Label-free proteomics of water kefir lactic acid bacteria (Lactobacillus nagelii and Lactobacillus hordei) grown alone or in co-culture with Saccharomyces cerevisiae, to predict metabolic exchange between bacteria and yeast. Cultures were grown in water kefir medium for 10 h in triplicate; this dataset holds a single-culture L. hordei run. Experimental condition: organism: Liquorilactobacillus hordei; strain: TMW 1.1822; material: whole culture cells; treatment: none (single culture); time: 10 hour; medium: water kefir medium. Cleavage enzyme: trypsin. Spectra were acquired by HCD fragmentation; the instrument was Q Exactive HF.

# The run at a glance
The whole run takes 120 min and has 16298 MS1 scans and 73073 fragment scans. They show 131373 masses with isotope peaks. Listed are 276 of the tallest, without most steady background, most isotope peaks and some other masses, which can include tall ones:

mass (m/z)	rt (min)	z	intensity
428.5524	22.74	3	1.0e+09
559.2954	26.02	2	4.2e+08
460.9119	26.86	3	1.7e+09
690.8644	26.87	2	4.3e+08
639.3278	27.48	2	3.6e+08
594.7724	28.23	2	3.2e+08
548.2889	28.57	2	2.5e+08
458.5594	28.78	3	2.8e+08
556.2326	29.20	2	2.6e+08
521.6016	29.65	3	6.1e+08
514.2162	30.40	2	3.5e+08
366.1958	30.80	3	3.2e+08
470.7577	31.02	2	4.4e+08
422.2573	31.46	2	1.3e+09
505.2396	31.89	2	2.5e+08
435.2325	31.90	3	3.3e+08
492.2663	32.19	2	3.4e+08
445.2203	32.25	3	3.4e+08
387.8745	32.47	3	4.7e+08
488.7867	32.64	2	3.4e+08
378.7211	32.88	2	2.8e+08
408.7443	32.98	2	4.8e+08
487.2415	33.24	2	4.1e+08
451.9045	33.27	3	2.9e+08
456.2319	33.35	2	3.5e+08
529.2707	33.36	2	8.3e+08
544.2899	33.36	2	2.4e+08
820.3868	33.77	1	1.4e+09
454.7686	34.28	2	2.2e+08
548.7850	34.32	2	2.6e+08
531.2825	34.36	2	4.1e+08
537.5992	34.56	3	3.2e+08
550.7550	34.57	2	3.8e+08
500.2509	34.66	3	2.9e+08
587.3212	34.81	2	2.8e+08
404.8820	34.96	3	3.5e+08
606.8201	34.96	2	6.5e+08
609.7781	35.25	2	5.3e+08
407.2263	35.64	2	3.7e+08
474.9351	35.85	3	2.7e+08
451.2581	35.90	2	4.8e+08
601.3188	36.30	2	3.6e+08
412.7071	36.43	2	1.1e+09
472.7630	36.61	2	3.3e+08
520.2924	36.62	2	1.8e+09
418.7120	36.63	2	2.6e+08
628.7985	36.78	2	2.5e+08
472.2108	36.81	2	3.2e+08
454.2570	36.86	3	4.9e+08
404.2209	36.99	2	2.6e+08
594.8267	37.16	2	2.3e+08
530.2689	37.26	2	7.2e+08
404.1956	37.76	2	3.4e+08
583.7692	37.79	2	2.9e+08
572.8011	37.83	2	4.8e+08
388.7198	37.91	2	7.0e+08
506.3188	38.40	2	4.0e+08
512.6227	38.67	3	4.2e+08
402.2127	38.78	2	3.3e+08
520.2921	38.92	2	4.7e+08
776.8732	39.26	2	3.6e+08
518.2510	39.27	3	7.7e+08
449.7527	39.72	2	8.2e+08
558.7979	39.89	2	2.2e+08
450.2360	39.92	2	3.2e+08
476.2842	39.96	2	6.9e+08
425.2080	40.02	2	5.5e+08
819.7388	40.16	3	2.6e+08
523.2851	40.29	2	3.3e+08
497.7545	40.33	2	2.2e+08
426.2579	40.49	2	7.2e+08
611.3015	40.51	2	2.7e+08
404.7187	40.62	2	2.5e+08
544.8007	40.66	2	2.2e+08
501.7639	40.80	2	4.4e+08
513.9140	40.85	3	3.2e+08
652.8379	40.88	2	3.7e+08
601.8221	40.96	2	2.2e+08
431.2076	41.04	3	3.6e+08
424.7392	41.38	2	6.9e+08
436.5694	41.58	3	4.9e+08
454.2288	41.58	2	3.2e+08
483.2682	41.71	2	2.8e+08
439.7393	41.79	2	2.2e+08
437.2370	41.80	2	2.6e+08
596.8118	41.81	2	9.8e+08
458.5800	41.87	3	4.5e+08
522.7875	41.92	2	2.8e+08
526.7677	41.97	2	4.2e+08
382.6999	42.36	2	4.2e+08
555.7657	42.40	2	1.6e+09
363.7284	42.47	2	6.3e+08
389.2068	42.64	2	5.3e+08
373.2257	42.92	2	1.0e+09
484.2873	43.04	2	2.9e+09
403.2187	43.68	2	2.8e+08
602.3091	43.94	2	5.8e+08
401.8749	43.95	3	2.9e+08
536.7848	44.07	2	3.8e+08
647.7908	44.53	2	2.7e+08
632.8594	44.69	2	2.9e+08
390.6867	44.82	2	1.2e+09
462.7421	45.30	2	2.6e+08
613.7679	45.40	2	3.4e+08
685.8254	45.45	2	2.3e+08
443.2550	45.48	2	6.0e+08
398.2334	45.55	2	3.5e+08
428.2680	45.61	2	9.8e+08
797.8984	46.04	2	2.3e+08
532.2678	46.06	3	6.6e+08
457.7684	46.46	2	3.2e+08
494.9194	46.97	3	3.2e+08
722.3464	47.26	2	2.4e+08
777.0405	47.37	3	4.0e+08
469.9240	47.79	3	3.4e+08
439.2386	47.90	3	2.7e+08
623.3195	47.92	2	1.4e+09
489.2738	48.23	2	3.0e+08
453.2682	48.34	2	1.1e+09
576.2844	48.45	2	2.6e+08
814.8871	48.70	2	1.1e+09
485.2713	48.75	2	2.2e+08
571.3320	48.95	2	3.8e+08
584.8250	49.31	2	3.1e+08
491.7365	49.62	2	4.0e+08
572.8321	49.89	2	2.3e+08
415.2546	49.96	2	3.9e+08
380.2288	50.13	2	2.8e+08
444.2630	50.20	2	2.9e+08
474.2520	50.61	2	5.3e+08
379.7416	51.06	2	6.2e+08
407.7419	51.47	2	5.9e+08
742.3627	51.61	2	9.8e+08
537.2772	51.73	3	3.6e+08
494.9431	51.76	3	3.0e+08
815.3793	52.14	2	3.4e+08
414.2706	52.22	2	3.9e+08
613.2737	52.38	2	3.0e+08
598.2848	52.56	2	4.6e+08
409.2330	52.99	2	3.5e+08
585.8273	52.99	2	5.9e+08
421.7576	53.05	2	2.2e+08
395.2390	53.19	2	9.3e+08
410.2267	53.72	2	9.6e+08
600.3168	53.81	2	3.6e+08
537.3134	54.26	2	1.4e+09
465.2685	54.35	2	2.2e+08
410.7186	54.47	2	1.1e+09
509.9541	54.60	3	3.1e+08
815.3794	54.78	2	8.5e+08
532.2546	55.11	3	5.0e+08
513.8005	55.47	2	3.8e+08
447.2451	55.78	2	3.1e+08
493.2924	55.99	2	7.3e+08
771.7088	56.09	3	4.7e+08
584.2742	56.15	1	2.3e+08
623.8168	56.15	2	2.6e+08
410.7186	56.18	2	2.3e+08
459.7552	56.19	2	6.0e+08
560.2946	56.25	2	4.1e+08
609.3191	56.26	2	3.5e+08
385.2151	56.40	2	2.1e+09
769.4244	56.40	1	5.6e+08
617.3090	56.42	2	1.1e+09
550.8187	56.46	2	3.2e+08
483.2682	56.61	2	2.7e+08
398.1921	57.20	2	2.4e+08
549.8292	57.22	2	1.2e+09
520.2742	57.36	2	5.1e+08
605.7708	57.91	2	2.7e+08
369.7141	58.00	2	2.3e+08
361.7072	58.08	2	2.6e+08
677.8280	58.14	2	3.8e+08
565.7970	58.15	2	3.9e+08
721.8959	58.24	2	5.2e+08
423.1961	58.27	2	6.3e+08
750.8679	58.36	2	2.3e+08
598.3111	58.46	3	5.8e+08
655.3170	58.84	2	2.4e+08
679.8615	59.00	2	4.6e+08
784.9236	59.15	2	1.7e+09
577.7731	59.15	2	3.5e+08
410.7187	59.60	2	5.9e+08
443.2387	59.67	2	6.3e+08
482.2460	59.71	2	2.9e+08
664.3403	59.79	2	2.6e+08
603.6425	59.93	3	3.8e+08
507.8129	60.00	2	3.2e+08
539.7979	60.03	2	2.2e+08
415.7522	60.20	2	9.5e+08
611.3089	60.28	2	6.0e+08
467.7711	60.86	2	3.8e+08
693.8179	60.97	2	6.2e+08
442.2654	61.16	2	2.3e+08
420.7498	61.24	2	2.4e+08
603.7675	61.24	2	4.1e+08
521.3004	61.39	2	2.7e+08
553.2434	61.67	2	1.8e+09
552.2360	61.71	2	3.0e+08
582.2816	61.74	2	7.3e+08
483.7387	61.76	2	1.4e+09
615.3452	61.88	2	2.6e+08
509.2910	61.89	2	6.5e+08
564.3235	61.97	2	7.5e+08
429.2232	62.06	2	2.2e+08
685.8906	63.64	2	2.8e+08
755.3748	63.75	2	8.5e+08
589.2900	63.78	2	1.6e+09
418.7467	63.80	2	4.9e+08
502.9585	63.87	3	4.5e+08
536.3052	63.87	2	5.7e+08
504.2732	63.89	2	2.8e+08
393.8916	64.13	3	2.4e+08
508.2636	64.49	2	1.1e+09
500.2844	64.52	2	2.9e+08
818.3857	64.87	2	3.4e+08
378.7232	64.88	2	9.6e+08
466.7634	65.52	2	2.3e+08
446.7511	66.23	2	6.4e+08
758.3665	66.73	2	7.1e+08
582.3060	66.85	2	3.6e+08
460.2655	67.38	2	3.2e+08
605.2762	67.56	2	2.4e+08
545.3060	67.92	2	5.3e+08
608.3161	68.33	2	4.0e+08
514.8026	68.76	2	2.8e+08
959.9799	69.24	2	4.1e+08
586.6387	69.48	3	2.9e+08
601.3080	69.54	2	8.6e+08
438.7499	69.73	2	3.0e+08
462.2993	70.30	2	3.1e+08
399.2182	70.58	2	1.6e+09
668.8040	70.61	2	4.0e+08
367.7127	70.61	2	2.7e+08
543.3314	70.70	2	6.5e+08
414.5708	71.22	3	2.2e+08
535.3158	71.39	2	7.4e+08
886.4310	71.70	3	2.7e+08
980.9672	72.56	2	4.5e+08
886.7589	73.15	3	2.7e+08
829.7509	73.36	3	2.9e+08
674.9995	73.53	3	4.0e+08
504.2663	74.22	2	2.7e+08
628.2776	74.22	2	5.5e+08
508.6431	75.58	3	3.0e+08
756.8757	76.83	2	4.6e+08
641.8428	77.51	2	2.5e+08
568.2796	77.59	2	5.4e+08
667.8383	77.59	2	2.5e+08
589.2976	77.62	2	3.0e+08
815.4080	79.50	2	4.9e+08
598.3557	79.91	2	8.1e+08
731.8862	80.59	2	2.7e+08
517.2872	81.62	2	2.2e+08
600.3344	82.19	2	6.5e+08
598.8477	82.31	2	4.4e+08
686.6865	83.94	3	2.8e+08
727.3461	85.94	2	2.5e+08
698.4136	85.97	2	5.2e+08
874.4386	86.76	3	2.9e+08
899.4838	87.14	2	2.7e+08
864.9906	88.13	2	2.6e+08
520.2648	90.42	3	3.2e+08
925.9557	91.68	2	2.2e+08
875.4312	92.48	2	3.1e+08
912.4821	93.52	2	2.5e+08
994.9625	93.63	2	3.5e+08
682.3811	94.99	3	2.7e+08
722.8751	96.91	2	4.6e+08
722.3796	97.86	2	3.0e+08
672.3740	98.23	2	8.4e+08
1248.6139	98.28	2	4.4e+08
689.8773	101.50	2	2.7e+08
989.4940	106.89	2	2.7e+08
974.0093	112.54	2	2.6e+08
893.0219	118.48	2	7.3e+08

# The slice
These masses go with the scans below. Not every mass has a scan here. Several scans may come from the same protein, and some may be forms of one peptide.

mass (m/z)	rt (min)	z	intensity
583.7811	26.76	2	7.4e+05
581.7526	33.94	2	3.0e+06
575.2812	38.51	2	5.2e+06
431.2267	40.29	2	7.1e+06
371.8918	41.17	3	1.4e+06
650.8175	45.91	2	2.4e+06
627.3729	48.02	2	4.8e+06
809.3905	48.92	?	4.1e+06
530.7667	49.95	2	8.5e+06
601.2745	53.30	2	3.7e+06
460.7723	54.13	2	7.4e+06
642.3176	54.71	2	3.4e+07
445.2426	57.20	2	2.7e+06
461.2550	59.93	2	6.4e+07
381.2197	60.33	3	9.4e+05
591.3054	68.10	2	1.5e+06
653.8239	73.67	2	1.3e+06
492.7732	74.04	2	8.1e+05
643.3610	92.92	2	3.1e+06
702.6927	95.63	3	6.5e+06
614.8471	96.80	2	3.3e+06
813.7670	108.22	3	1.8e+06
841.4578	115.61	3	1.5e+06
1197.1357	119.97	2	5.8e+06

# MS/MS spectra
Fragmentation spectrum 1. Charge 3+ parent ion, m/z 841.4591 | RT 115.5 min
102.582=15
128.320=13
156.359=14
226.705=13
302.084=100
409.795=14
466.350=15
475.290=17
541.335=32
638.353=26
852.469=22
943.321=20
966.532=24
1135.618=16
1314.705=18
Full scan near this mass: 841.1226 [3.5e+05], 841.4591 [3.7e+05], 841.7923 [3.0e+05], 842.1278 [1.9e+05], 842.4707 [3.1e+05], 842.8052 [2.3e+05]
Peptide candidates:
1. KVAELPIFDATEIQNTIYSIQK with an M+1 precursor	0.90
Source protein: Glutamate--tRNA ligase (gltX, A0A3S6QSF0, Liquorilactobacillus hordei)
Assigned peaks:
y4: 475.290
b5: 541.335
y5: 638.353
y8: 966.532
b12: 1314.705

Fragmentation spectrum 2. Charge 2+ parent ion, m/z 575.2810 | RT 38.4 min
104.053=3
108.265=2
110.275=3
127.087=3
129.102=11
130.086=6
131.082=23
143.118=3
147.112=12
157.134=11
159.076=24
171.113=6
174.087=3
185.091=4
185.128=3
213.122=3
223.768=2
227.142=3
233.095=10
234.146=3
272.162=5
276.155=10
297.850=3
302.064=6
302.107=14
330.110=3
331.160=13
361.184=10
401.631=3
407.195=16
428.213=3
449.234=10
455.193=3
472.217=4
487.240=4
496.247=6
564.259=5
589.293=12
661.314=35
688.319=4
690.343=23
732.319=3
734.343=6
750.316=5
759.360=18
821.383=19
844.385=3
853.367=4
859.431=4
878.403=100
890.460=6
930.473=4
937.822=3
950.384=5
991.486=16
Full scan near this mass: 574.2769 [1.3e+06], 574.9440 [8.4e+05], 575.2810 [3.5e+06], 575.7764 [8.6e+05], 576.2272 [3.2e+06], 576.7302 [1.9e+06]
Peptide candidates:
1. SAIGSNNVMEK	0.99
Source protein: Primosomal protein DnaI (BSQ49_07900, A0A3S6QPZ5, Liquorilactobacillus hordei)
Assigned peaks:
imm M: 104.053
y1-H2O: 129.102
y1-NH3: 130.086
a2: 131.082
int IG-CO: 143.118
y1: 147.112
int AI-CO: 157.134
b2: 159.076
int IG: 171.113
int AI: 185.128
b3: 272.162
y2: 276.155
y3: 407.195
y9-H2O++: 487.240
y9++: 496.247
y6: 734.343
y7: 821.383
y8: 878.403
y9: 991.486

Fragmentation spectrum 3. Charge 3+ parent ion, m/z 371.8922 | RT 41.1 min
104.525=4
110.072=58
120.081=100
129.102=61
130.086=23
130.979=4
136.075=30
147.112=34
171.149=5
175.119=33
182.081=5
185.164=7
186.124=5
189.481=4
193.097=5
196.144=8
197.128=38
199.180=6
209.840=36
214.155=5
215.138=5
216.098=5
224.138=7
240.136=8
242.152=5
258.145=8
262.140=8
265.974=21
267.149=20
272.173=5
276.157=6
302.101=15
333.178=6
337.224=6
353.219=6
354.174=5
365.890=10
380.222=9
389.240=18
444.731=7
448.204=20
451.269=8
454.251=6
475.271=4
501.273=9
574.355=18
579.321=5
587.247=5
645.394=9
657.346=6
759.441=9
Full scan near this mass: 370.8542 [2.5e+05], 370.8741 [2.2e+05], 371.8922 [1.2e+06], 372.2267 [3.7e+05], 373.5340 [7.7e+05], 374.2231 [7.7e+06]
Peptide candidates:
1. QLINAGKIEK	0.99
Source protein: Glutamate--tRNA ligase (gltX, A0A3S6QSF0, Liquorilactobacillus hordei)
Assigned peaks:
y1-H2O: 129.102
y1-NH3: 130.086
y1: 147.112
a2: 214.155
b2-H2O: 224.138
b2: 242.152
y2-H2O: 258.145
y2: 276.157
b3-H2O: 337.224
precursor-H2O+++: 365.890
y7++: 380.222
y3: 389.240
b4-H2O: 451.269
b9-H2O++: 475.271
y5: 574.355
b6-H2O: 579.321
y6: 645.394
y7: 759.441

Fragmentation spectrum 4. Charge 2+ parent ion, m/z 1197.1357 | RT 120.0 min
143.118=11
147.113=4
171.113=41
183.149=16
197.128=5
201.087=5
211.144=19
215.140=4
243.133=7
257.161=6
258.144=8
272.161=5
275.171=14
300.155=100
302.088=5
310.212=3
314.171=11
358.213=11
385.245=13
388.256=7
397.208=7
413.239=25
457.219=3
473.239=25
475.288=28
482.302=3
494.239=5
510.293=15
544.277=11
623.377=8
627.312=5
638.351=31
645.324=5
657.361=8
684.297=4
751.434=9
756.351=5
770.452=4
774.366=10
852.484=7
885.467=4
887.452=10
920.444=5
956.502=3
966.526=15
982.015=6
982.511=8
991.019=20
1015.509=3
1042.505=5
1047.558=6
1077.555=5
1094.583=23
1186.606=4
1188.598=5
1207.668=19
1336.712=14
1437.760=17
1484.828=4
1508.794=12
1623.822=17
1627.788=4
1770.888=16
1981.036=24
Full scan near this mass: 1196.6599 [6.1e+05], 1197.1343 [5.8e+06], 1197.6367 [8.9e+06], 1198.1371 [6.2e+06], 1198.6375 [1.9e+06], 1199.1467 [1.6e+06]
Peptide candidates:
1. VAELPIFDATEIQNTIYSIQK	0.99
Source protein: Glutamate--tRNA ligase (gltX, A0A3S6QSF0, Liquorilactobacillus hordei)
Assigned peaks:
a2: 143.118
y1: 147.113
b2: 171.113
int LP-CO: 183.149
int TI-H2O: 197.128
int AE: 201.087
int LP: 211.144
int TI: 215.140
int EL: 243.133
y2-H2O: 257.161
y2-NH3: 258.144
a3: 272.161
y2: 275.171
b3: 300.155
int AEL: 314.171
int PIF: 358.213
a4: 385.245
y3: 388.256
b4: 413.239
int PIFD: 473.239
y4: 475.288
b5: 510.293
int PIFDA: 544.277
b6: 623.377
y5: 638.351
int PIFDAT: 645.324
y6: 751.434
b7: 770.452
y7: 852.484
b8: 885.467
b9: 956.502
y8: 966.526
y17-H2O++: 982.015
y17-NH3++: 982.511
y17++: 991.019
y18++: 1047.558
y9-NH3: 1077.555
y9: 1094.583
b11: 1186.606
y10: 1207.668
y11: 1336.712
y12: 1437.760
y13: 1508.794
y14: 1623.822
y15: 1770.888
y17: 1981.036

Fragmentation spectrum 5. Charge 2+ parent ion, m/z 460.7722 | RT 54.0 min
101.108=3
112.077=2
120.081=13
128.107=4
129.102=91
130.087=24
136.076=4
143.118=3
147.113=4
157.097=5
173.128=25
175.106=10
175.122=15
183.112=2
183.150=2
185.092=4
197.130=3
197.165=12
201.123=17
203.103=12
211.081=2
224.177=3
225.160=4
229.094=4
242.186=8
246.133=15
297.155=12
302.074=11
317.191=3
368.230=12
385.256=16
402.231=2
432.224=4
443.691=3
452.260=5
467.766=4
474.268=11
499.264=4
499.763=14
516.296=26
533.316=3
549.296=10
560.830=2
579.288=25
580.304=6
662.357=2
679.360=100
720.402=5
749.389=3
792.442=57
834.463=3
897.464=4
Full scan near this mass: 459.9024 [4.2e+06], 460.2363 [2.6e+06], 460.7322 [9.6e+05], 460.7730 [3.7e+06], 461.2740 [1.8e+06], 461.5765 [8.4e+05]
Peptide candidates:
1. KLYMPIR	0.99
Source protein: Glutamate--tRNA ligase (gltX, A0A3S6QSF0, Liquorilactobacillus hordei)
Assigned peaks:
a1: 101.108
imm Y: 136.076
y1: 175.122
b2-H2O: 224.177
b2-NH3: 225.160
b2: 242.186
y3-NH3: 368.230
y3: 385.256
precursor-NH3++: 452.260
y4-NH3: 499.264
y4: 516.296
y5: 679.360
y6: 792.442

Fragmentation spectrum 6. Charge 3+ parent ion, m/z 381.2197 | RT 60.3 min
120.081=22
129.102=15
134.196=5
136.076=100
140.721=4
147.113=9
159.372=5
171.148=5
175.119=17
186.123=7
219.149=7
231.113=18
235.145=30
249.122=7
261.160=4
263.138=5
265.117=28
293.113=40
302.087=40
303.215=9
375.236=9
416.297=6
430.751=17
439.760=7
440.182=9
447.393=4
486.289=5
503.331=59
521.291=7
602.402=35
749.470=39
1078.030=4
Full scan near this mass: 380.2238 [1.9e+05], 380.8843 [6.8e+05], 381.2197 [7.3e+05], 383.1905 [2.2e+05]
Peptide candidates:
1. VYEFVSIKR with an M+1 precursor	0.99
Source protein: Primosomal protein DnaI (BSQ49_07900, A0A3S6QPZ5, Liquorilactobacillus hordei)
Assigned peaks:
imm F: 120.081
imm Y: 136.076
y1: 175.119
a2: 235.145
b2: 263.138
int YE-CO: 265.117
int YE: 293.113
y2: 303.215
y6++: 375.236
y3: 416.297
y7-H2O++: 430.751
y7++: 439.760
int YEF: 440.182
y4: 503.331
y8++: 521.291
y5: 602.402
y6: 749.470

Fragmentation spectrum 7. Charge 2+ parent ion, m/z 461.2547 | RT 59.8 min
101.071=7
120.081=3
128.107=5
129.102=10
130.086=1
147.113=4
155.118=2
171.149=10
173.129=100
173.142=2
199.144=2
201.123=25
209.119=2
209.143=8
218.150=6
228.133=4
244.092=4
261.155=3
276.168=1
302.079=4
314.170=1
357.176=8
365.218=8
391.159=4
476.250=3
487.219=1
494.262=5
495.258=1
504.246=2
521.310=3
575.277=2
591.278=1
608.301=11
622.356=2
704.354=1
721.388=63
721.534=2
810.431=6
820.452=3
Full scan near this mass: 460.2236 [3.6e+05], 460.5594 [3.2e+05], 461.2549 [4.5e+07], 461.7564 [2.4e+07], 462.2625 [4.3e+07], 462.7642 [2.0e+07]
Peptide candidates:
1. TVLNEFAK	0.99
Source protein: Glutamate--tRNA ligase (gltX, A0A3S6QSF0, Liquorilactobacillus hordei)
Assigned peaks:
imm F: 120.081
y1-H2O: 129.102
y1-NH3: 130.086
y1: 147.113
a2: 173.129
b2: 201.123
y2: 218.150
int LN: 228.133
int NE: 244.092
int LNE: 357.176
y3: 365.218
int NEF: 391.159
y4-H2O: 476.250
y4: 494.262
int LNEF: 504.246
y5-NH3: 591.278
y5: 608.301
b6: 704.354
y6: 721.388
y7: 820.452

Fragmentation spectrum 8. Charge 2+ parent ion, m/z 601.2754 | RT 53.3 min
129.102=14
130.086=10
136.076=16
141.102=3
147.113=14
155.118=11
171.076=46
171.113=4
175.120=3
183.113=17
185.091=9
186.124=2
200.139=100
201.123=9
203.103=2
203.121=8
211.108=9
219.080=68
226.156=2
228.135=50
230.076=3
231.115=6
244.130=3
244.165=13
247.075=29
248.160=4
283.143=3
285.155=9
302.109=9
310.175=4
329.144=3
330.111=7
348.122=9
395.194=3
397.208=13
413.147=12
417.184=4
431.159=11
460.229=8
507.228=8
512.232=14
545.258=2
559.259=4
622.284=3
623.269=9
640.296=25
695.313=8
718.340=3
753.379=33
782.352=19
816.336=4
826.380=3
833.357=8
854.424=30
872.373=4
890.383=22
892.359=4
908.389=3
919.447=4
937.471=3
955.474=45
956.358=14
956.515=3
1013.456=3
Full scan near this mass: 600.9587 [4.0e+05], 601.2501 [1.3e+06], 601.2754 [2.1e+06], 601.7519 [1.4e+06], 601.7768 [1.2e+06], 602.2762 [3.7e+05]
Peptide candidates:
1. DMTTIQDSYK	0.99
Source protein: CCA-adding enzyme (cca, A0A3S6QP85, Liquorilactobacillus hordei)
Assigned peaks:
y1-H2O: 129.102
y1-NH3: 130.086
imm Y: 136.076
y1: 147.113
int TT-H2O: 185.091
int TT: 203.103
a2: 219.080
b2: 247.075
y2: 310.175
b3-H2O: 330.111
b3: 348.122
y3: 397.208
b4-H2O: 431.159
y4: 512.232
y5-H2O: 622.284
y5-NH3: 623.269
y5: 640.296
y6: 753.379
y7: 854.424
y8-H2O: 937.471
y8: 955.474

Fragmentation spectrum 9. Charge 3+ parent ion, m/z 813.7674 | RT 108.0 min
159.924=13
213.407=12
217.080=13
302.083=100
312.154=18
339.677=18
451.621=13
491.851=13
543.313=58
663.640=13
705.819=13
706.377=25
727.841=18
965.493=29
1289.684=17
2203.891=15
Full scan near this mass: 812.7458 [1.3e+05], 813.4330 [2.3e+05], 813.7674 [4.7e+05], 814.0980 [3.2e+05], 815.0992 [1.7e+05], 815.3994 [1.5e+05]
Peptide candidates:
1. DTLLGLPLHDVDIATSAYPAEVK with an M+1 precursor	0.60
Source protein: CCA-adding enzyme (cca, A0A3S6QP85, Liquorilactobacillus hordei), if the peptide is right
Assigned peaks:
b2: 217.080
b3-H2O: 312.154
y5: 543.313
y6: 706.377
y9: 965.493
b12: 1289.684

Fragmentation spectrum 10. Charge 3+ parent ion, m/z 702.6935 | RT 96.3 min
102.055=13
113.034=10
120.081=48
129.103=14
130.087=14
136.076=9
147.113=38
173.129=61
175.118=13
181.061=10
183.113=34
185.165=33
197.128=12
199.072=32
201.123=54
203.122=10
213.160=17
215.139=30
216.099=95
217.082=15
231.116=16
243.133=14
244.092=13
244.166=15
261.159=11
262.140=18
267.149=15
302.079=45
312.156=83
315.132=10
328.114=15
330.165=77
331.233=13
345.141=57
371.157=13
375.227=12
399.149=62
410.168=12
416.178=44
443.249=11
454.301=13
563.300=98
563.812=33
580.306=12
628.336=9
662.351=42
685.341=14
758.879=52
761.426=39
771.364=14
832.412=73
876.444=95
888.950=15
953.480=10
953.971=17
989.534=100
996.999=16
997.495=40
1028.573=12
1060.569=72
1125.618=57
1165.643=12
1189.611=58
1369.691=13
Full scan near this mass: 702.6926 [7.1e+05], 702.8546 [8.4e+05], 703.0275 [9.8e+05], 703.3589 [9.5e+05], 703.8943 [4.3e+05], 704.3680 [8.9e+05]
Peptide candidates:
1. LSEIFFDEPPKLDEDALK	0.99
Source protein: Glutamate--tRNA ligase (gltX, A0A3S6QSF0, Liquorilactobacillus hordei)
Assigned peaks:
imm E: 102.055
imm F: 120.081
y1-H2O: 129.103
y1-NH3: 130.087
y1: 147.113
a2: 173.129
b2-H2O: 183.113
b2: 201.123
b3-H2O: 312.156
b3: 330.165
y3: 331.233
int FFD: 410.168
b4: 443.249
y10++: 563.300
y12++: 685.341
y13++: 758.879
y14++: 832.412
y15++: 888.950
y16++: 953.480
y17++: 996.999
y9: 1028.573
y10: 1125.618
y12: 1369.691
Further peaks fit a co-eluting peptide: TNEALDVVGMLDK, charge 2, m/z 702.86; its peaks: b2 216.099, y2 262.140, b3 345.141, b4 416.178, y6 662.351, y7 761.426, y8 876.444, y9 989.534, y10 1060.569, y11 1189.611

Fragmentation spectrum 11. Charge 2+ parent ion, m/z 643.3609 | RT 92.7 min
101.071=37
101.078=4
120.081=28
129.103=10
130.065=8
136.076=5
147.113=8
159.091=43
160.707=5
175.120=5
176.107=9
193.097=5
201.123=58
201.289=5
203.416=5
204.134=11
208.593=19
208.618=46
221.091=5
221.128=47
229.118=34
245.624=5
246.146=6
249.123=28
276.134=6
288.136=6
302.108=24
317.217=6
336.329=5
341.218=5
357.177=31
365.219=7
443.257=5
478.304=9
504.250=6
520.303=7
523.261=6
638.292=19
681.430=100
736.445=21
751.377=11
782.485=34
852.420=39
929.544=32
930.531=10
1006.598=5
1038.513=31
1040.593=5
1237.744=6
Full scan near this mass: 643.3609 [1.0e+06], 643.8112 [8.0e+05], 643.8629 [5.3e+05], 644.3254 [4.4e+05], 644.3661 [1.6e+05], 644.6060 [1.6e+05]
Peptide candidates:
1. DLQFTPGPLLGK	0.99
Source protein: CCA-adding enzyme (cca, A0A3S6QP85, Liquorilactobacillus hordei)
Assigned peaks:
imm Q: 101.071
imm F: 120.081
y1-H2O: 129.103
y1: 147.113
a2: 201.123
y2: 204.134
int FT-CO: 221.128
b2: 229.118
int FT: 249.123
int QF: 276.134
y3: 317.217
y7++: 341.218
b3: 357.177
int PGPL: 365.219
int PGPLL: 478.304
b4: 504.250
y10-H2O++: 520.303
y7: 681.430
y8: 782.485
y9: 929.544

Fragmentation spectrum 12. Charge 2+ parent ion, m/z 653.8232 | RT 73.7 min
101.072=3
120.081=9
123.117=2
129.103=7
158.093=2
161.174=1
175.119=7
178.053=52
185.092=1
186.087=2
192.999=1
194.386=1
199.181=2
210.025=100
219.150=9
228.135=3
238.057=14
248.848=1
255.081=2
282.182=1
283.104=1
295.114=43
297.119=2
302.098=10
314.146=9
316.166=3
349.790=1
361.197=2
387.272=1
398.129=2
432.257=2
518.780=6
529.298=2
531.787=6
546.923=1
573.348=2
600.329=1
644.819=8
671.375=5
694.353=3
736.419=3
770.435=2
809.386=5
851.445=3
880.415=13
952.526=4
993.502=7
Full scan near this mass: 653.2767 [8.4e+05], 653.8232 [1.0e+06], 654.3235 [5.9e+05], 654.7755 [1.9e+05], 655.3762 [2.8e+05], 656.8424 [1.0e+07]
Peptide candidates:
1. NAQLADFDISGR	0.99
Source protein: Primosomal protein DnaI (BSQ49_07900, A0A3S6QPZ5, Liquorilactobacillus hordei)
Assigned peaks:
imm Q: 101.072
imm F: 120.081
a2: 158.093
y1: 175.119
b2: 186.087
b3-NH3: 297.119
b3: 314.146
y4: 432.257
precursor-H2O++: 644.819
y6: 694.353
y7: 809.386
y8: 880.415
y9: 993.502

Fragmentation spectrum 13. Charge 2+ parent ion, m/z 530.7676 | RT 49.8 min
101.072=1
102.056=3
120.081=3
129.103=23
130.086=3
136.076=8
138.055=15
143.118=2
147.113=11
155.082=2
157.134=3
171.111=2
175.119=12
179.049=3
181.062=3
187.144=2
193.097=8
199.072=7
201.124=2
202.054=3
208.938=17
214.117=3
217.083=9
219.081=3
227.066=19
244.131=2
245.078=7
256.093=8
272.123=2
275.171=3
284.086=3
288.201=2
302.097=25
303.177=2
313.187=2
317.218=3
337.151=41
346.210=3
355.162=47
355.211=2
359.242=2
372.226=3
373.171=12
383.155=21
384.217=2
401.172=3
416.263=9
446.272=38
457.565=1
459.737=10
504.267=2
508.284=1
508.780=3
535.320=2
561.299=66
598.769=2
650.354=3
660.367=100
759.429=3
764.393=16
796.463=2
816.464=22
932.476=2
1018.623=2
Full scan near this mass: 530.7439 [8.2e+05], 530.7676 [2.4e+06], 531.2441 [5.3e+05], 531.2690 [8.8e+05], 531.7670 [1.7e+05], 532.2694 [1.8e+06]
Peptide candidates:
1. EDGVVDSALR	0.99
Source protein: Glutamate--tRNA ligase (gltX, A0A3S6QSF0, Liquorilactobacillus hordei)
Assigned peaks:
a1: 102.056
y1: 175.119
a2: 217.083
b2-H2O: 227.066
b2: 245.078
int DGV: 272.123
b3-H2O: 284.086
y2: 288.201
b3: 302.097
y3: 359.242
a4: 373.171
b4-H2O: 383.155
b4: 401.172
y4: 446.272
y5: 561.299
y6: 660.367
y7: 759.429
y8: 816.464

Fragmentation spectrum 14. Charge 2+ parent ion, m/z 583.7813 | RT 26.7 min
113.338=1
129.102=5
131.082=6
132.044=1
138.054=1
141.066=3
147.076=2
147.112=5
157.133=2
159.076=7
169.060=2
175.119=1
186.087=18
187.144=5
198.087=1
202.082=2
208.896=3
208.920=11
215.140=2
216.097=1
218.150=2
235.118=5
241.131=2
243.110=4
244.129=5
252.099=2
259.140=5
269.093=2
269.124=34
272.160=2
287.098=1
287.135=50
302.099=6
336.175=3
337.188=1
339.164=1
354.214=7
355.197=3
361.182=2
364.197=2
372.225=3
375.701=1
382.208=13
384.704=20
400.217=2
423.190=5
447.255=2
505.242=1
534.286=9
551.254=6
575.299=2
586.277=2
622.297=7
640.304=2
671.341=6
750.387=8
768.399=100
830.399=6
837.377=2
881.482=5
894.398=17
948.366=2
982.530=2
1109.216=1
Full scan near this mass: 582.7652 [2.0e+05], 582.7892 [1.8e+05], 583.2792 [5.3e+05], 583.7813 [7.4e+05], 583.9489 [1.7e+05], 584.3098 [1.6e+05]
Peptide candidates:
1. SAIGSNNVM[+15.9949]EK with an M+1 precursor	0.70
Source protein: Primosomal protein DnaI (BSQ49_07900, A0A3S6QPZ5, Liquorilactobacillus hordei), if the peptide is right
Assigned peaks:
y1-H2O: 129.102
a2: 131.082
b2-H2O: 141.066
y1: 147.112
b2: 159.076
b3: 272.160
y3: 423.190
y8-CH4SO: 830.399
y7: 837.377
y8: 894.398

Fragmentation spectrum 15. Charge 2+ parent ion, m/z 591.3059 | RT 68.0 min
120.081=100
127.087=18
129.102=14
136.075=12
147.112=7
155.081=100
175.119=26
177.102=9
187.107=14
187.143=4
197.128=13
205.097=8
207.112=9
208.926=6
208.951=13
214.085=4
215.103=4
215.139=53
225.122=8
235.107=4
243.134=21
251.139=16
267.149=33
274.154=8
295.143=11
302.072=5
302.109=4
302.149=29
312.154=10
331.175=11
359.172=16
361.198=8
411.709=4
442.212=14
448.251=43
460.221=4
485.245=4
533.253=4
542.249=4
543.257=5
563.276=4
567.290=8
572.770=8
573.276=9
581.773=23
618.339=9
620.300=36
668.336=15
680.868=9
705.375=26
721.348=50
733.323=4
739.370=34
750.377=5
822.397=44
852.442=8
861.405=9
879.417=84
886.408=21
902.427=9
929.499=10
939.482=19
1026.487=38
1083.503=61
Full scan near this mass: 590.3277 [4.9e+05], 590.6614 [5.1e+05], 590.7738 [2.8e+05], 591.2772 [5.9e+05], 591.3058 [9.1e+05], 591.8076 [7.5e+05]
Peptide candidates:
1. EISFSTEQLK	0.85
Source protein: UDP-N-acetylglucosamine kinase (BSQ49_05425, A0A3S6QNY8, Liquorilactobacillus hordei)
Assigned peaks:
imm F: 120.081
y1-H2O: 129.102
y1: 147.112
a2: 215.139
b2-H2O: 225.122
b2: 243.134
b3-H2O: 312.154
y5: 618.339
y6: 705.375
y7: 852.442
y8: 939.482

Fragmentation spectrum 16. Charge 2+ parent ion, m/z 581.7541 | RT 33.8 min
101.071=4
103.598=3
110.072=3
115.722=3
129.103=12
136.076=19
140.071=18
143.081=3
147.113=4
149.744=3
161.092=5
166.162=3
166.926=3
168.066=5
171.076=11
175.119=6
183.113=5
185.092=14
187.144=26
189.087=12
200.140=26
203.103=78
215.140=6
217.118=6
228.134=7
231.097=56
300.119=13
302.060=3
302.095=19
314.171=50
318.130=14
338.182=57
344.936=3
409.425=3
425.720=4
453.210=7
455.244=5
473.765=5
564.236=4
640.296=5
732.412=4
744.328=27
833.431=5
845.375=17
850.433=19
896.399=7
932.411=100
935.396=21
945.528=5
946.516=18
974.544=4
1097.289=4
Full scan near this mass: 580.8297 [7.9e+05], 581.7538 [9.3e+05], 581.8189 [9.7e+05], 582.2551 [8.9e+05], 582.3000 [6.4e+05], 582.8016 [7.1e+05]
Peptide candidates:
1. TESTYQDYR	0.99
Source protein: CCA-adding enzyme (cca, A0A3S6QP85, Liquorilactobacillus hordei)
Assigned peaks:
imm Q: 101.071
imm Y: 136.076
int ST-CO: 161.092
int ST-H2O: 171.076
y1: 175.119
int ST: 189.087
a2: 203.103
b2: 231.097
b3-H2O: 300.119
b3: 318.130
y2: 338.182
y3: 453.210
y5: 744.328
y6: 845.375
y7: 932.411

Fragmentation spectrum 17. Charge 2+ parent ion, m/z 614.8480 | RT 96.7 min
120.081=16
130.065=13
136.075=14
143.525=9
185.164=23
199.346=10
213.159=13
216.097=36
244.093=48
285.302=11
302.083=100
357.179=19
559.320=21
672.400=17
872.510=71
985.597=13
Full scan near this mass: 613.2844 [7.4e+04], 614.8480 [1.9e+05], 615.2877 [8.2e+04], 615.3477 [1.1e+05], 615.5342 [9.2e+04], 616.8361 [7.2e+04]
Peptide candidates:
1. NELSLLEIAAR	0.90
Source protein: CCA-adding enzyme (cca, A0A3S6QP85, Liquorilactobacillus hordei)
Assigned peaks:
a2: 216.097
b2: 244.093
b3: 357.179
y5: 559.320
y6: 672.400
y8: 872.510
y9: 985.597

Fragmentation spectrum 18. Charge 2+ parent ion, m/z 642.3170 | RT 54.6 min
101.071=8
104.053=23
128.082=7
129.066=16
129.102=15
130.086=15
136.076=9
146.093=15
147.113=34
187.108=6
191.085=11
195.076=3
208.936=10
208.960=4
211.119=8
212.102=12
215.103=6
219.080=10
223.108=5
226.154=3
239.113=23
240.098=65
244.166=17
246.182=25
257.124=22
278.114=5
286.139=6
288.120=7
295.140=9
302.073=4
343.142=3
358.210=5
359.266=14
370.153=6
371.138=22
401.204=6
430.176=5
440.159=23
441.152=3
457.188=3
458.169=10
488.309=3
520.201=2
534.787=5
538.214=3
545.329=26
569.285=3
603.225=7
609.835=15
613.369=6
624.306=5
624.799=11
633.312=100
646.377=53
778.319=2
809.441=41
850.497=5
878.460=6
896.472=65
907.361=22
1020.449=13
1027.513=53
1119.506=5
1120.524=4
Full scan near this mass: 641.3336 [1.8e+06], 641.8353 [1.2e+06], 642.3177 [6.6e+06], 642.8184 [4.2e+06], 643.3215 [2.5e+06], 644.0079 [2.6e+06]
Peptide candidates:
1. QQMSYTGEIVK	0.99
Source protein: Glutamate--tRNA ligase (gltX, A0A3S6QSF0, Liquorilactobacillus hordei)
Assigned peaks:
a1: 101.071
imm M: 104.053
y1-H2O: 129.102
y1-NH3: 130.086
imm Y: 136.076
y1: 147.113
int MS-CO: 191.085
int MS: 219.080
b2-H2O: 239.113
b2-NH3: 240.098
y2: 246.182
b2: 257.124
int TGE: 288.120
y3: 359.266
b3-H2O: 370.153
b3-NH3: 371.138
int TGEI: 401.204
b4-H2O: 457.188
b4-NH3: 458.169
y4: 488.309
y5: 545.329
y10-H2O++: 569.285
precursor-H2O++: 633.312
y6: 646.377
b7-H2O: 778.319
y7: 809.441
y8-H2O: 878.460
y8: 896.472
b8-H2O: 907.361
b9-H2O: 1020.449
y9: 1027.513
b10-H2O: 1119.506

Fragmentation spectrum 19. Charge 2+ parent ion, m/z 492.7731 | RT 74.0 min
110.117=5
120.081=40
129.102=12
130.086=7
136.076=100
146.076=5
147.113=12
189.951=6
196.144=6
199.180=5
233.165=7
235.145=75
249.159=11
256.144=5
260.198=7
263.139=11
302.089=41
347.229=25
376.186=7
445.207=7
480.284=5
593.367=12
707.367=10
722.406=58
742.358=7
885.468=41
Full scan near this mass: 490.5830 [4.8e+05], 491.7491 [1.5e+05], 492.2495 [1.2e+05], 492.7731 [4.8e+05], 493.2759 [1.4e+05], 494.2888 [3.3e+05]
Peptide candidates:
1. VYEFVSIK	0.99
Source protein: Primosomal protein DnaI (BSQ49_07900, A0A3S6QPZ5, Liquorilactobacillus hordei)
Assigned peaks:
imm F: 120.081
y1-H2O: 129.102
y1-NH3: 130.086
imm Y: 136.076
y1: 147.113
a2: 235.145
y2: 260.198
b2: 263.139
y3: 347.229
int EFV: 376.186
y5: 593.367
y6: 722.406
y7: 885.468

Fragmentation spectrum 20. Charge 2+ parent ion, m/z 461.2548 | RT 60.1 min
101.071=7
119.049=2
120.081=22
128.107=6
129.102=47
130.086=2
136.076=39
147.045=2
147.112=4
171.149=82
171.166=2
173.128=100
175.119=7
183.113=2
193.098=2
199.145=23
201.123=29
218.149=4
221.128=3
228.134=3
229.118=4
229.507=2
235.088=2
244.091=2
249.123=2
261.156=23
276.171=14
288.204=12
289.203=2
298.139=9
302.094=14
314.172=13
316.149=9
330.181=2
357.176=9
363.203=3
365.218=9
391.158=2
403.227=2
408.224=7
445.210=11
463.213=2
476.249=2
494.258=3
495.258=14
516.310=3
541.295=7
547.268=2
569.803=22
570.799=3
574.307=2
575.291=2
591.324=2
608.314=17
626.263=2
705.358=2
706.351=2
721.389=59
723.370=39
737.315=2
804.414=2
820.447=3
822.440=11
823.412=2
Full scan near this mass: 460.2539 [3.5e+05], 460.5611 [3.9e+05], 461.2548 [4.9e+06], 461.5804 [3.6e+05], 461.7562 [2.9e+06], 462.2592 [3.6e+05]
Same precursor as scan 7 and at about the same time. The peaks in common include scan 7's b2, y1, y2, y3, y4, y6 and y7.
Peptide candidates:
1. TVLNEFAK	0.99
Source protein: Glutamate--tRNA ligase (gltX, A0A3S6QSF0, Liquorilactobacillus hordei)
Assigned peaks:
imm F: 120.081
y1-H2O: 129.102
y1-NH3: 130.086
y1: 147.112
a2: 173.128
b2-H2O: 183.113
b2: 201.123
y2: 218.149
int LNE: 357.176
y3: 365.218
int NEF: 391.158
y4-H2O: 476.249
y4: 494.258
y6: 721.389
y7: 820.447

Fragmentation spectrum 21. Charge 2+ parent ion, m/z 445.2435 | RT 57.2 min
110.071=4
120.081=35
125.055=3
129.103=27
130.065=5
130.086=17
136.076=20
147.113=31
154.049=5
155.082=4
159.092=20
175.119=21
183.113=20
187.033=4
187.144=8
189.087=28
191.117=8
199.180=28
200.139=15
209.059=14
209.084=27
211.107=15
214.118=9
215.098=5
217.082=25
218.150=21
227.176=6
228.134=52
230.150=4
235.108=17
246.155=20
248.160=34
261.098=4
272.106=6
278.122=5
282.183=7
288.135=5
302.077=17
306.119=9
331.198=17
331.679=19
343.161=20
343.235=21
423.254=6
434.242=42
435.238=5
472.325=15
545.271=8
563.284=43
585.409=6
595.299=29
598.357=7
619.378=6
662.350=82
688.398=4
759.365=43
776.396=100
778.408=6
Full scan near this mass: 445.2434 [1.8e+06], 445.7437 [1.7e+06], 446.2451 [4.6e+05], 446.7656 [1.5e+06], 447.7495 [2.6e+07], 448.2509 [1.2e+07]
Peptide candidates:
1. INVEWTK	0.99
Source protein: CCA-adding enzyme (cca, A0A3S6QP85, Liquorilactobacillus hordei)
Assigned peaks:
y1-H2O: 129.103
y1-NH3: 130.086
y1: 147.113
imm W: 159.092
a2: 200.139
b2-NH3: 211.107
int NV: 214.118
b2: 228.134
y2-H2O: 230.150
y2: 248.160
int WT: 288.135
y5++: 331.679
int NVE: 343.161
y3: 434.242
y4-H2O: 545.271
y4: 563.284
y5: 662.350
y6-NH3: 759.365
y6: 776.396

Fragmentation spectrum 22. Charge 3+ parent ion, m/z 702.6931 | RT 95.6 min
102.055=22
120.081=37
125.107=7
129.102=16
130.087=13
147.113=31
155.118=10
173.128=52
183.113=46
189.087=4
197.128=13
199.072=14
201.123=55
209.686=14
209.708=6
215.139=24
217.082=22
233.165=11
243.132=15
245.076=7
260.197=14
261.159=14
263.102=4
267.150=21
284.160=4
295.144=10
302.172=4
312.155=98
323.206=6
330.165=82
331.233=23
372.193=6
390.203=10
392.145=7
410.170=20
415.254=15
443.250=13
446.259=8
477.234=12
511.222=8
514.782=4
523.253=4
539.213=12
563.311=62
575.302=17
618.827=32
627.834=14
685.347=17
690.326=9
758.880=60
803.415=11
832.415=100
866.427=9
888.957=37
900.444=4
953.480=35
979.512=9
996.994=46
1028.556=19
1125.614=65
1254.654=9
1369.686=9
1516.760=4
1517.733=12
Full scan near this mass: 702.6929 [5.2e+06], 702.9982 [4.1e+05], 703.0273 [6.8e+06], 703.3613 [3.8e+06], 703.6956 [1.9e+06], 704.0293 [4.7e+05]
The same precursor as scan 10. Shared peaks include that scan's y10++, y12, y12++, y13++, y14++, y15++, y16++ and y17++.
Peptide candidates:
1. LSEIFFDEPPKLDEDALK	0.99
Source protein: Glutamate--tRNA ligase (gltX, A0A3S6QSF0, Liquorilactobacillus hordei)
Assigned peaks:
imm E: 102.055
imm F: 120.081
y1-H2O: 129.102
y1-NH3: 130.087
y1: 147.113
a2: 173.128
b2-H2O: 183.113
int SE-CO: 189.087
int SE-H2O: 199.072
b2: 201.123
int EI-CO: 215.139
int SE: 217.082
int IF-CO: 233.165
int EI: 243.132
int DE: 245.076
y2: 260.197
int IF: 261.159
int FD: 263.102
int FF-CO: 267.150
int FF: 295.144
a3: 302.172
b3-H2O: 312.155
int PPK: 323.206
b3: 330.165
y3: 331.233
int EIF-H2O: 372.193
int EIF: 390.203
int FDE: 392.145
int FFD: 410.170
a4: 415.254
b4: 443.250
y4: 446.259
int SEIF: 477.234
y9++: 514.782
int IFFD: 523.253
int FFDE: 539.213
y10++: 563.311
y5: 575.302
y11-H2O++: 618.827
y11++: 627.834
y12++: 685.347
y6: 690.326
y13++: 758.880
y7: 803.415
y14++: 832.415
y15++: 888.957
y16++: 953.480
y17++: 996.994
y9: 1028.556
y10: 1125.614
y11: 1254.654
y12: 1369.686
y13: 1516.760

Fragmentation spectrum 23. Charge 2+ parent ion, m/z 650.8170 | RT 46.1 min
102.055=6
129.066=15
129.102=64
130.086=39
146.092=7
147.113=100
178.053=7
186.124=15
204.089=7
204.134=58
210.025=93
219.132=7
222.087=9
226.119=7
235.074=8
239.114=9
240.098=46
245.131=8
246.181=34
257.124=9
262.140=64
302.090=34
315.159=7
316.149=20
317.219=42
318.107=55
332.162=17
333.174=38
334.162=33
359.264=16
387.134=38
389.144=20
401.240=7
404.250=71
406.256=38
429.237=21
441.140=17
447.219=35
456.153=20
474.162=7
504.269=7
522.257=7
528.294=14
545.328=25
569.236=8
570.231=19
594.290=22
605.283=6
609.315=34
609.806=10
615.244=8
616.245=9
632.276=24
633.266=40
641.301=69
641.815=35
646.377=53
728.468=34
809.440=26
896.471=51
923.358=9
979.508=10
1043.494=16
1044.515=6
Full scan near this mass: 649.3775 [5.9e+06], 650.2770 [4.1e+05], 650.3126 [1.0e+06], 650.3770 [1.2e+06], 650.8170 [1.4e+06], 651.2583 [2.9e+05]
Peptide candidates:
1. QQM[+15.9949]SYTGEIVK with an M+1 precursor	0.99
Source protein: Glutamate--tRNA ligase (gltX, A0A3S6QSF0, Liquorilactobacillus hordei)
Assigned peaks:
imm E: 102.055
y1-H2O: 129.102
y1-NH3: 130.086
y1: 147.113
b2-H2O: 239.114
b2-NH3: 240.098
y2: 246.181
b2: 257.124
y3: 359.264
b3-NH3: 387.134
b4-NH3: 474.162
y9++: 522.257
y5: 545.328
y6: 646.377
y7: 809.440
y8: 896.471
b8-H2O: 923.358
y9-CH4SO: 979.508

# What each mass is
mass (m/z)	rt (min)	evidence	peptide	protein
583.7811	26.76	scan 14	SAIGSNNVM[+15.9949]EK with an M+1 precursor (uncertain)	Primosomal protein DnaI (A0A3S6QPZ5), if the peptide is right
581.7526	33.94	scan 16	TESTYQDYR	cca
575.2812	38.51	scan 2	SAIGSNNVMEK	Primosomal protein DnaI (A0A3S6QPZ5)
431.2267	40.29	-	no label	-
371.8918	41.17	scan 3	QLINAGKIEK	gltX
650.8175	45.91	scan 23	QQM[+15.9949]SYTGEIVK with an M+1 precursor	gltX
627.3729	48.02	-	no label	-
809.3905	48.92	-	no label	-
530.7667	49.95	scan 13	EDGVVDSALR	gltX
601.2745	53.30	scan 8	DMTTIQDSYK	cca
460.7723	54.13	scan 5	KLYMPIR	gltX
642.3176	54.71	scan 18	QQMSYTGEIVK	gltX
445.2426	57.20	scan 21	INVEWTK	cca
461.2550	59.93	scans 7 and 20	TVLNEFAK	gltX
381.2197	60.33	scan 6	VYEFVSIKR with an M+1 precursor	Primosomal protein DnaI (A0A3S6QPZ5)
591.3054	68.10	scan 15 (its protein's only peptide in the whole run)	EISFSTEQLK	UDP-N-acetylglucosamine kinase (A0A3S6QNY8) (rests on one peptide)
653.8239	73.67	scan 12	NAQLADFDISGR	Primosomal protein DnaI (A0A3S6QPZ5)
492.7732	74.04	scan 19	VYEFVSIK	Primosomal protein DnaI (A0A3S6QPZ5)
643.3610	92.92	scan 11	DLQFTPGPLLGK	cca
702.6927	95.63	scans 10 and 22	LSEIFFDEPPKLDEDALK	gltX
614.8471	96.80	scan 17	NELSLLEIAAR	cca
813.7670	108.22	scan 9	DTLLGLPLHDVDIATSAYPAEVK with an M+1 precursor (uncertain)	cca, if the peptide is right
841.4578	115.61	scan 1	KVAELPIFDATEIQNTIYSIQK with an M+1 precursor	gltX
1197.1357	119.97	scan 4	VAELPIFDATEIQNTIYSIQK	gltX

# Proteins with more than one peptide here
- Scans 1, 3, 4, 5, 7, 10, 13, 18, 20, 22 and 23: 8 peptides of Glutamate--tRNA ligase (gltX, A0A3S6QSF0, Liquorilactobacillus hordei). These scans cover residues 341-360, 379-407, 416-445 and 453-459 of its 494 residues.
- Scans 2, 6, 12 and 19: 4 peptides of Primosomal protein DnaI (BSQ49_07900, A0A3S6QPZ5, Liquorilactobacillus hordei). These scans cover residues 55-63, 121-132 and 199-209 of its 305 residues. Scan 14 may belong here too.
- Scans 8, 11, 16, 17 and 21: 5 peptides of CCA-adding enzyme (cca, A0A3S6QP85, Liquorilactobacillus hordei). These scans cover residues 90-98, 200-206, 331-340, 360-371 and 387-397 of its 402 residues. Scan 9 may belong here too.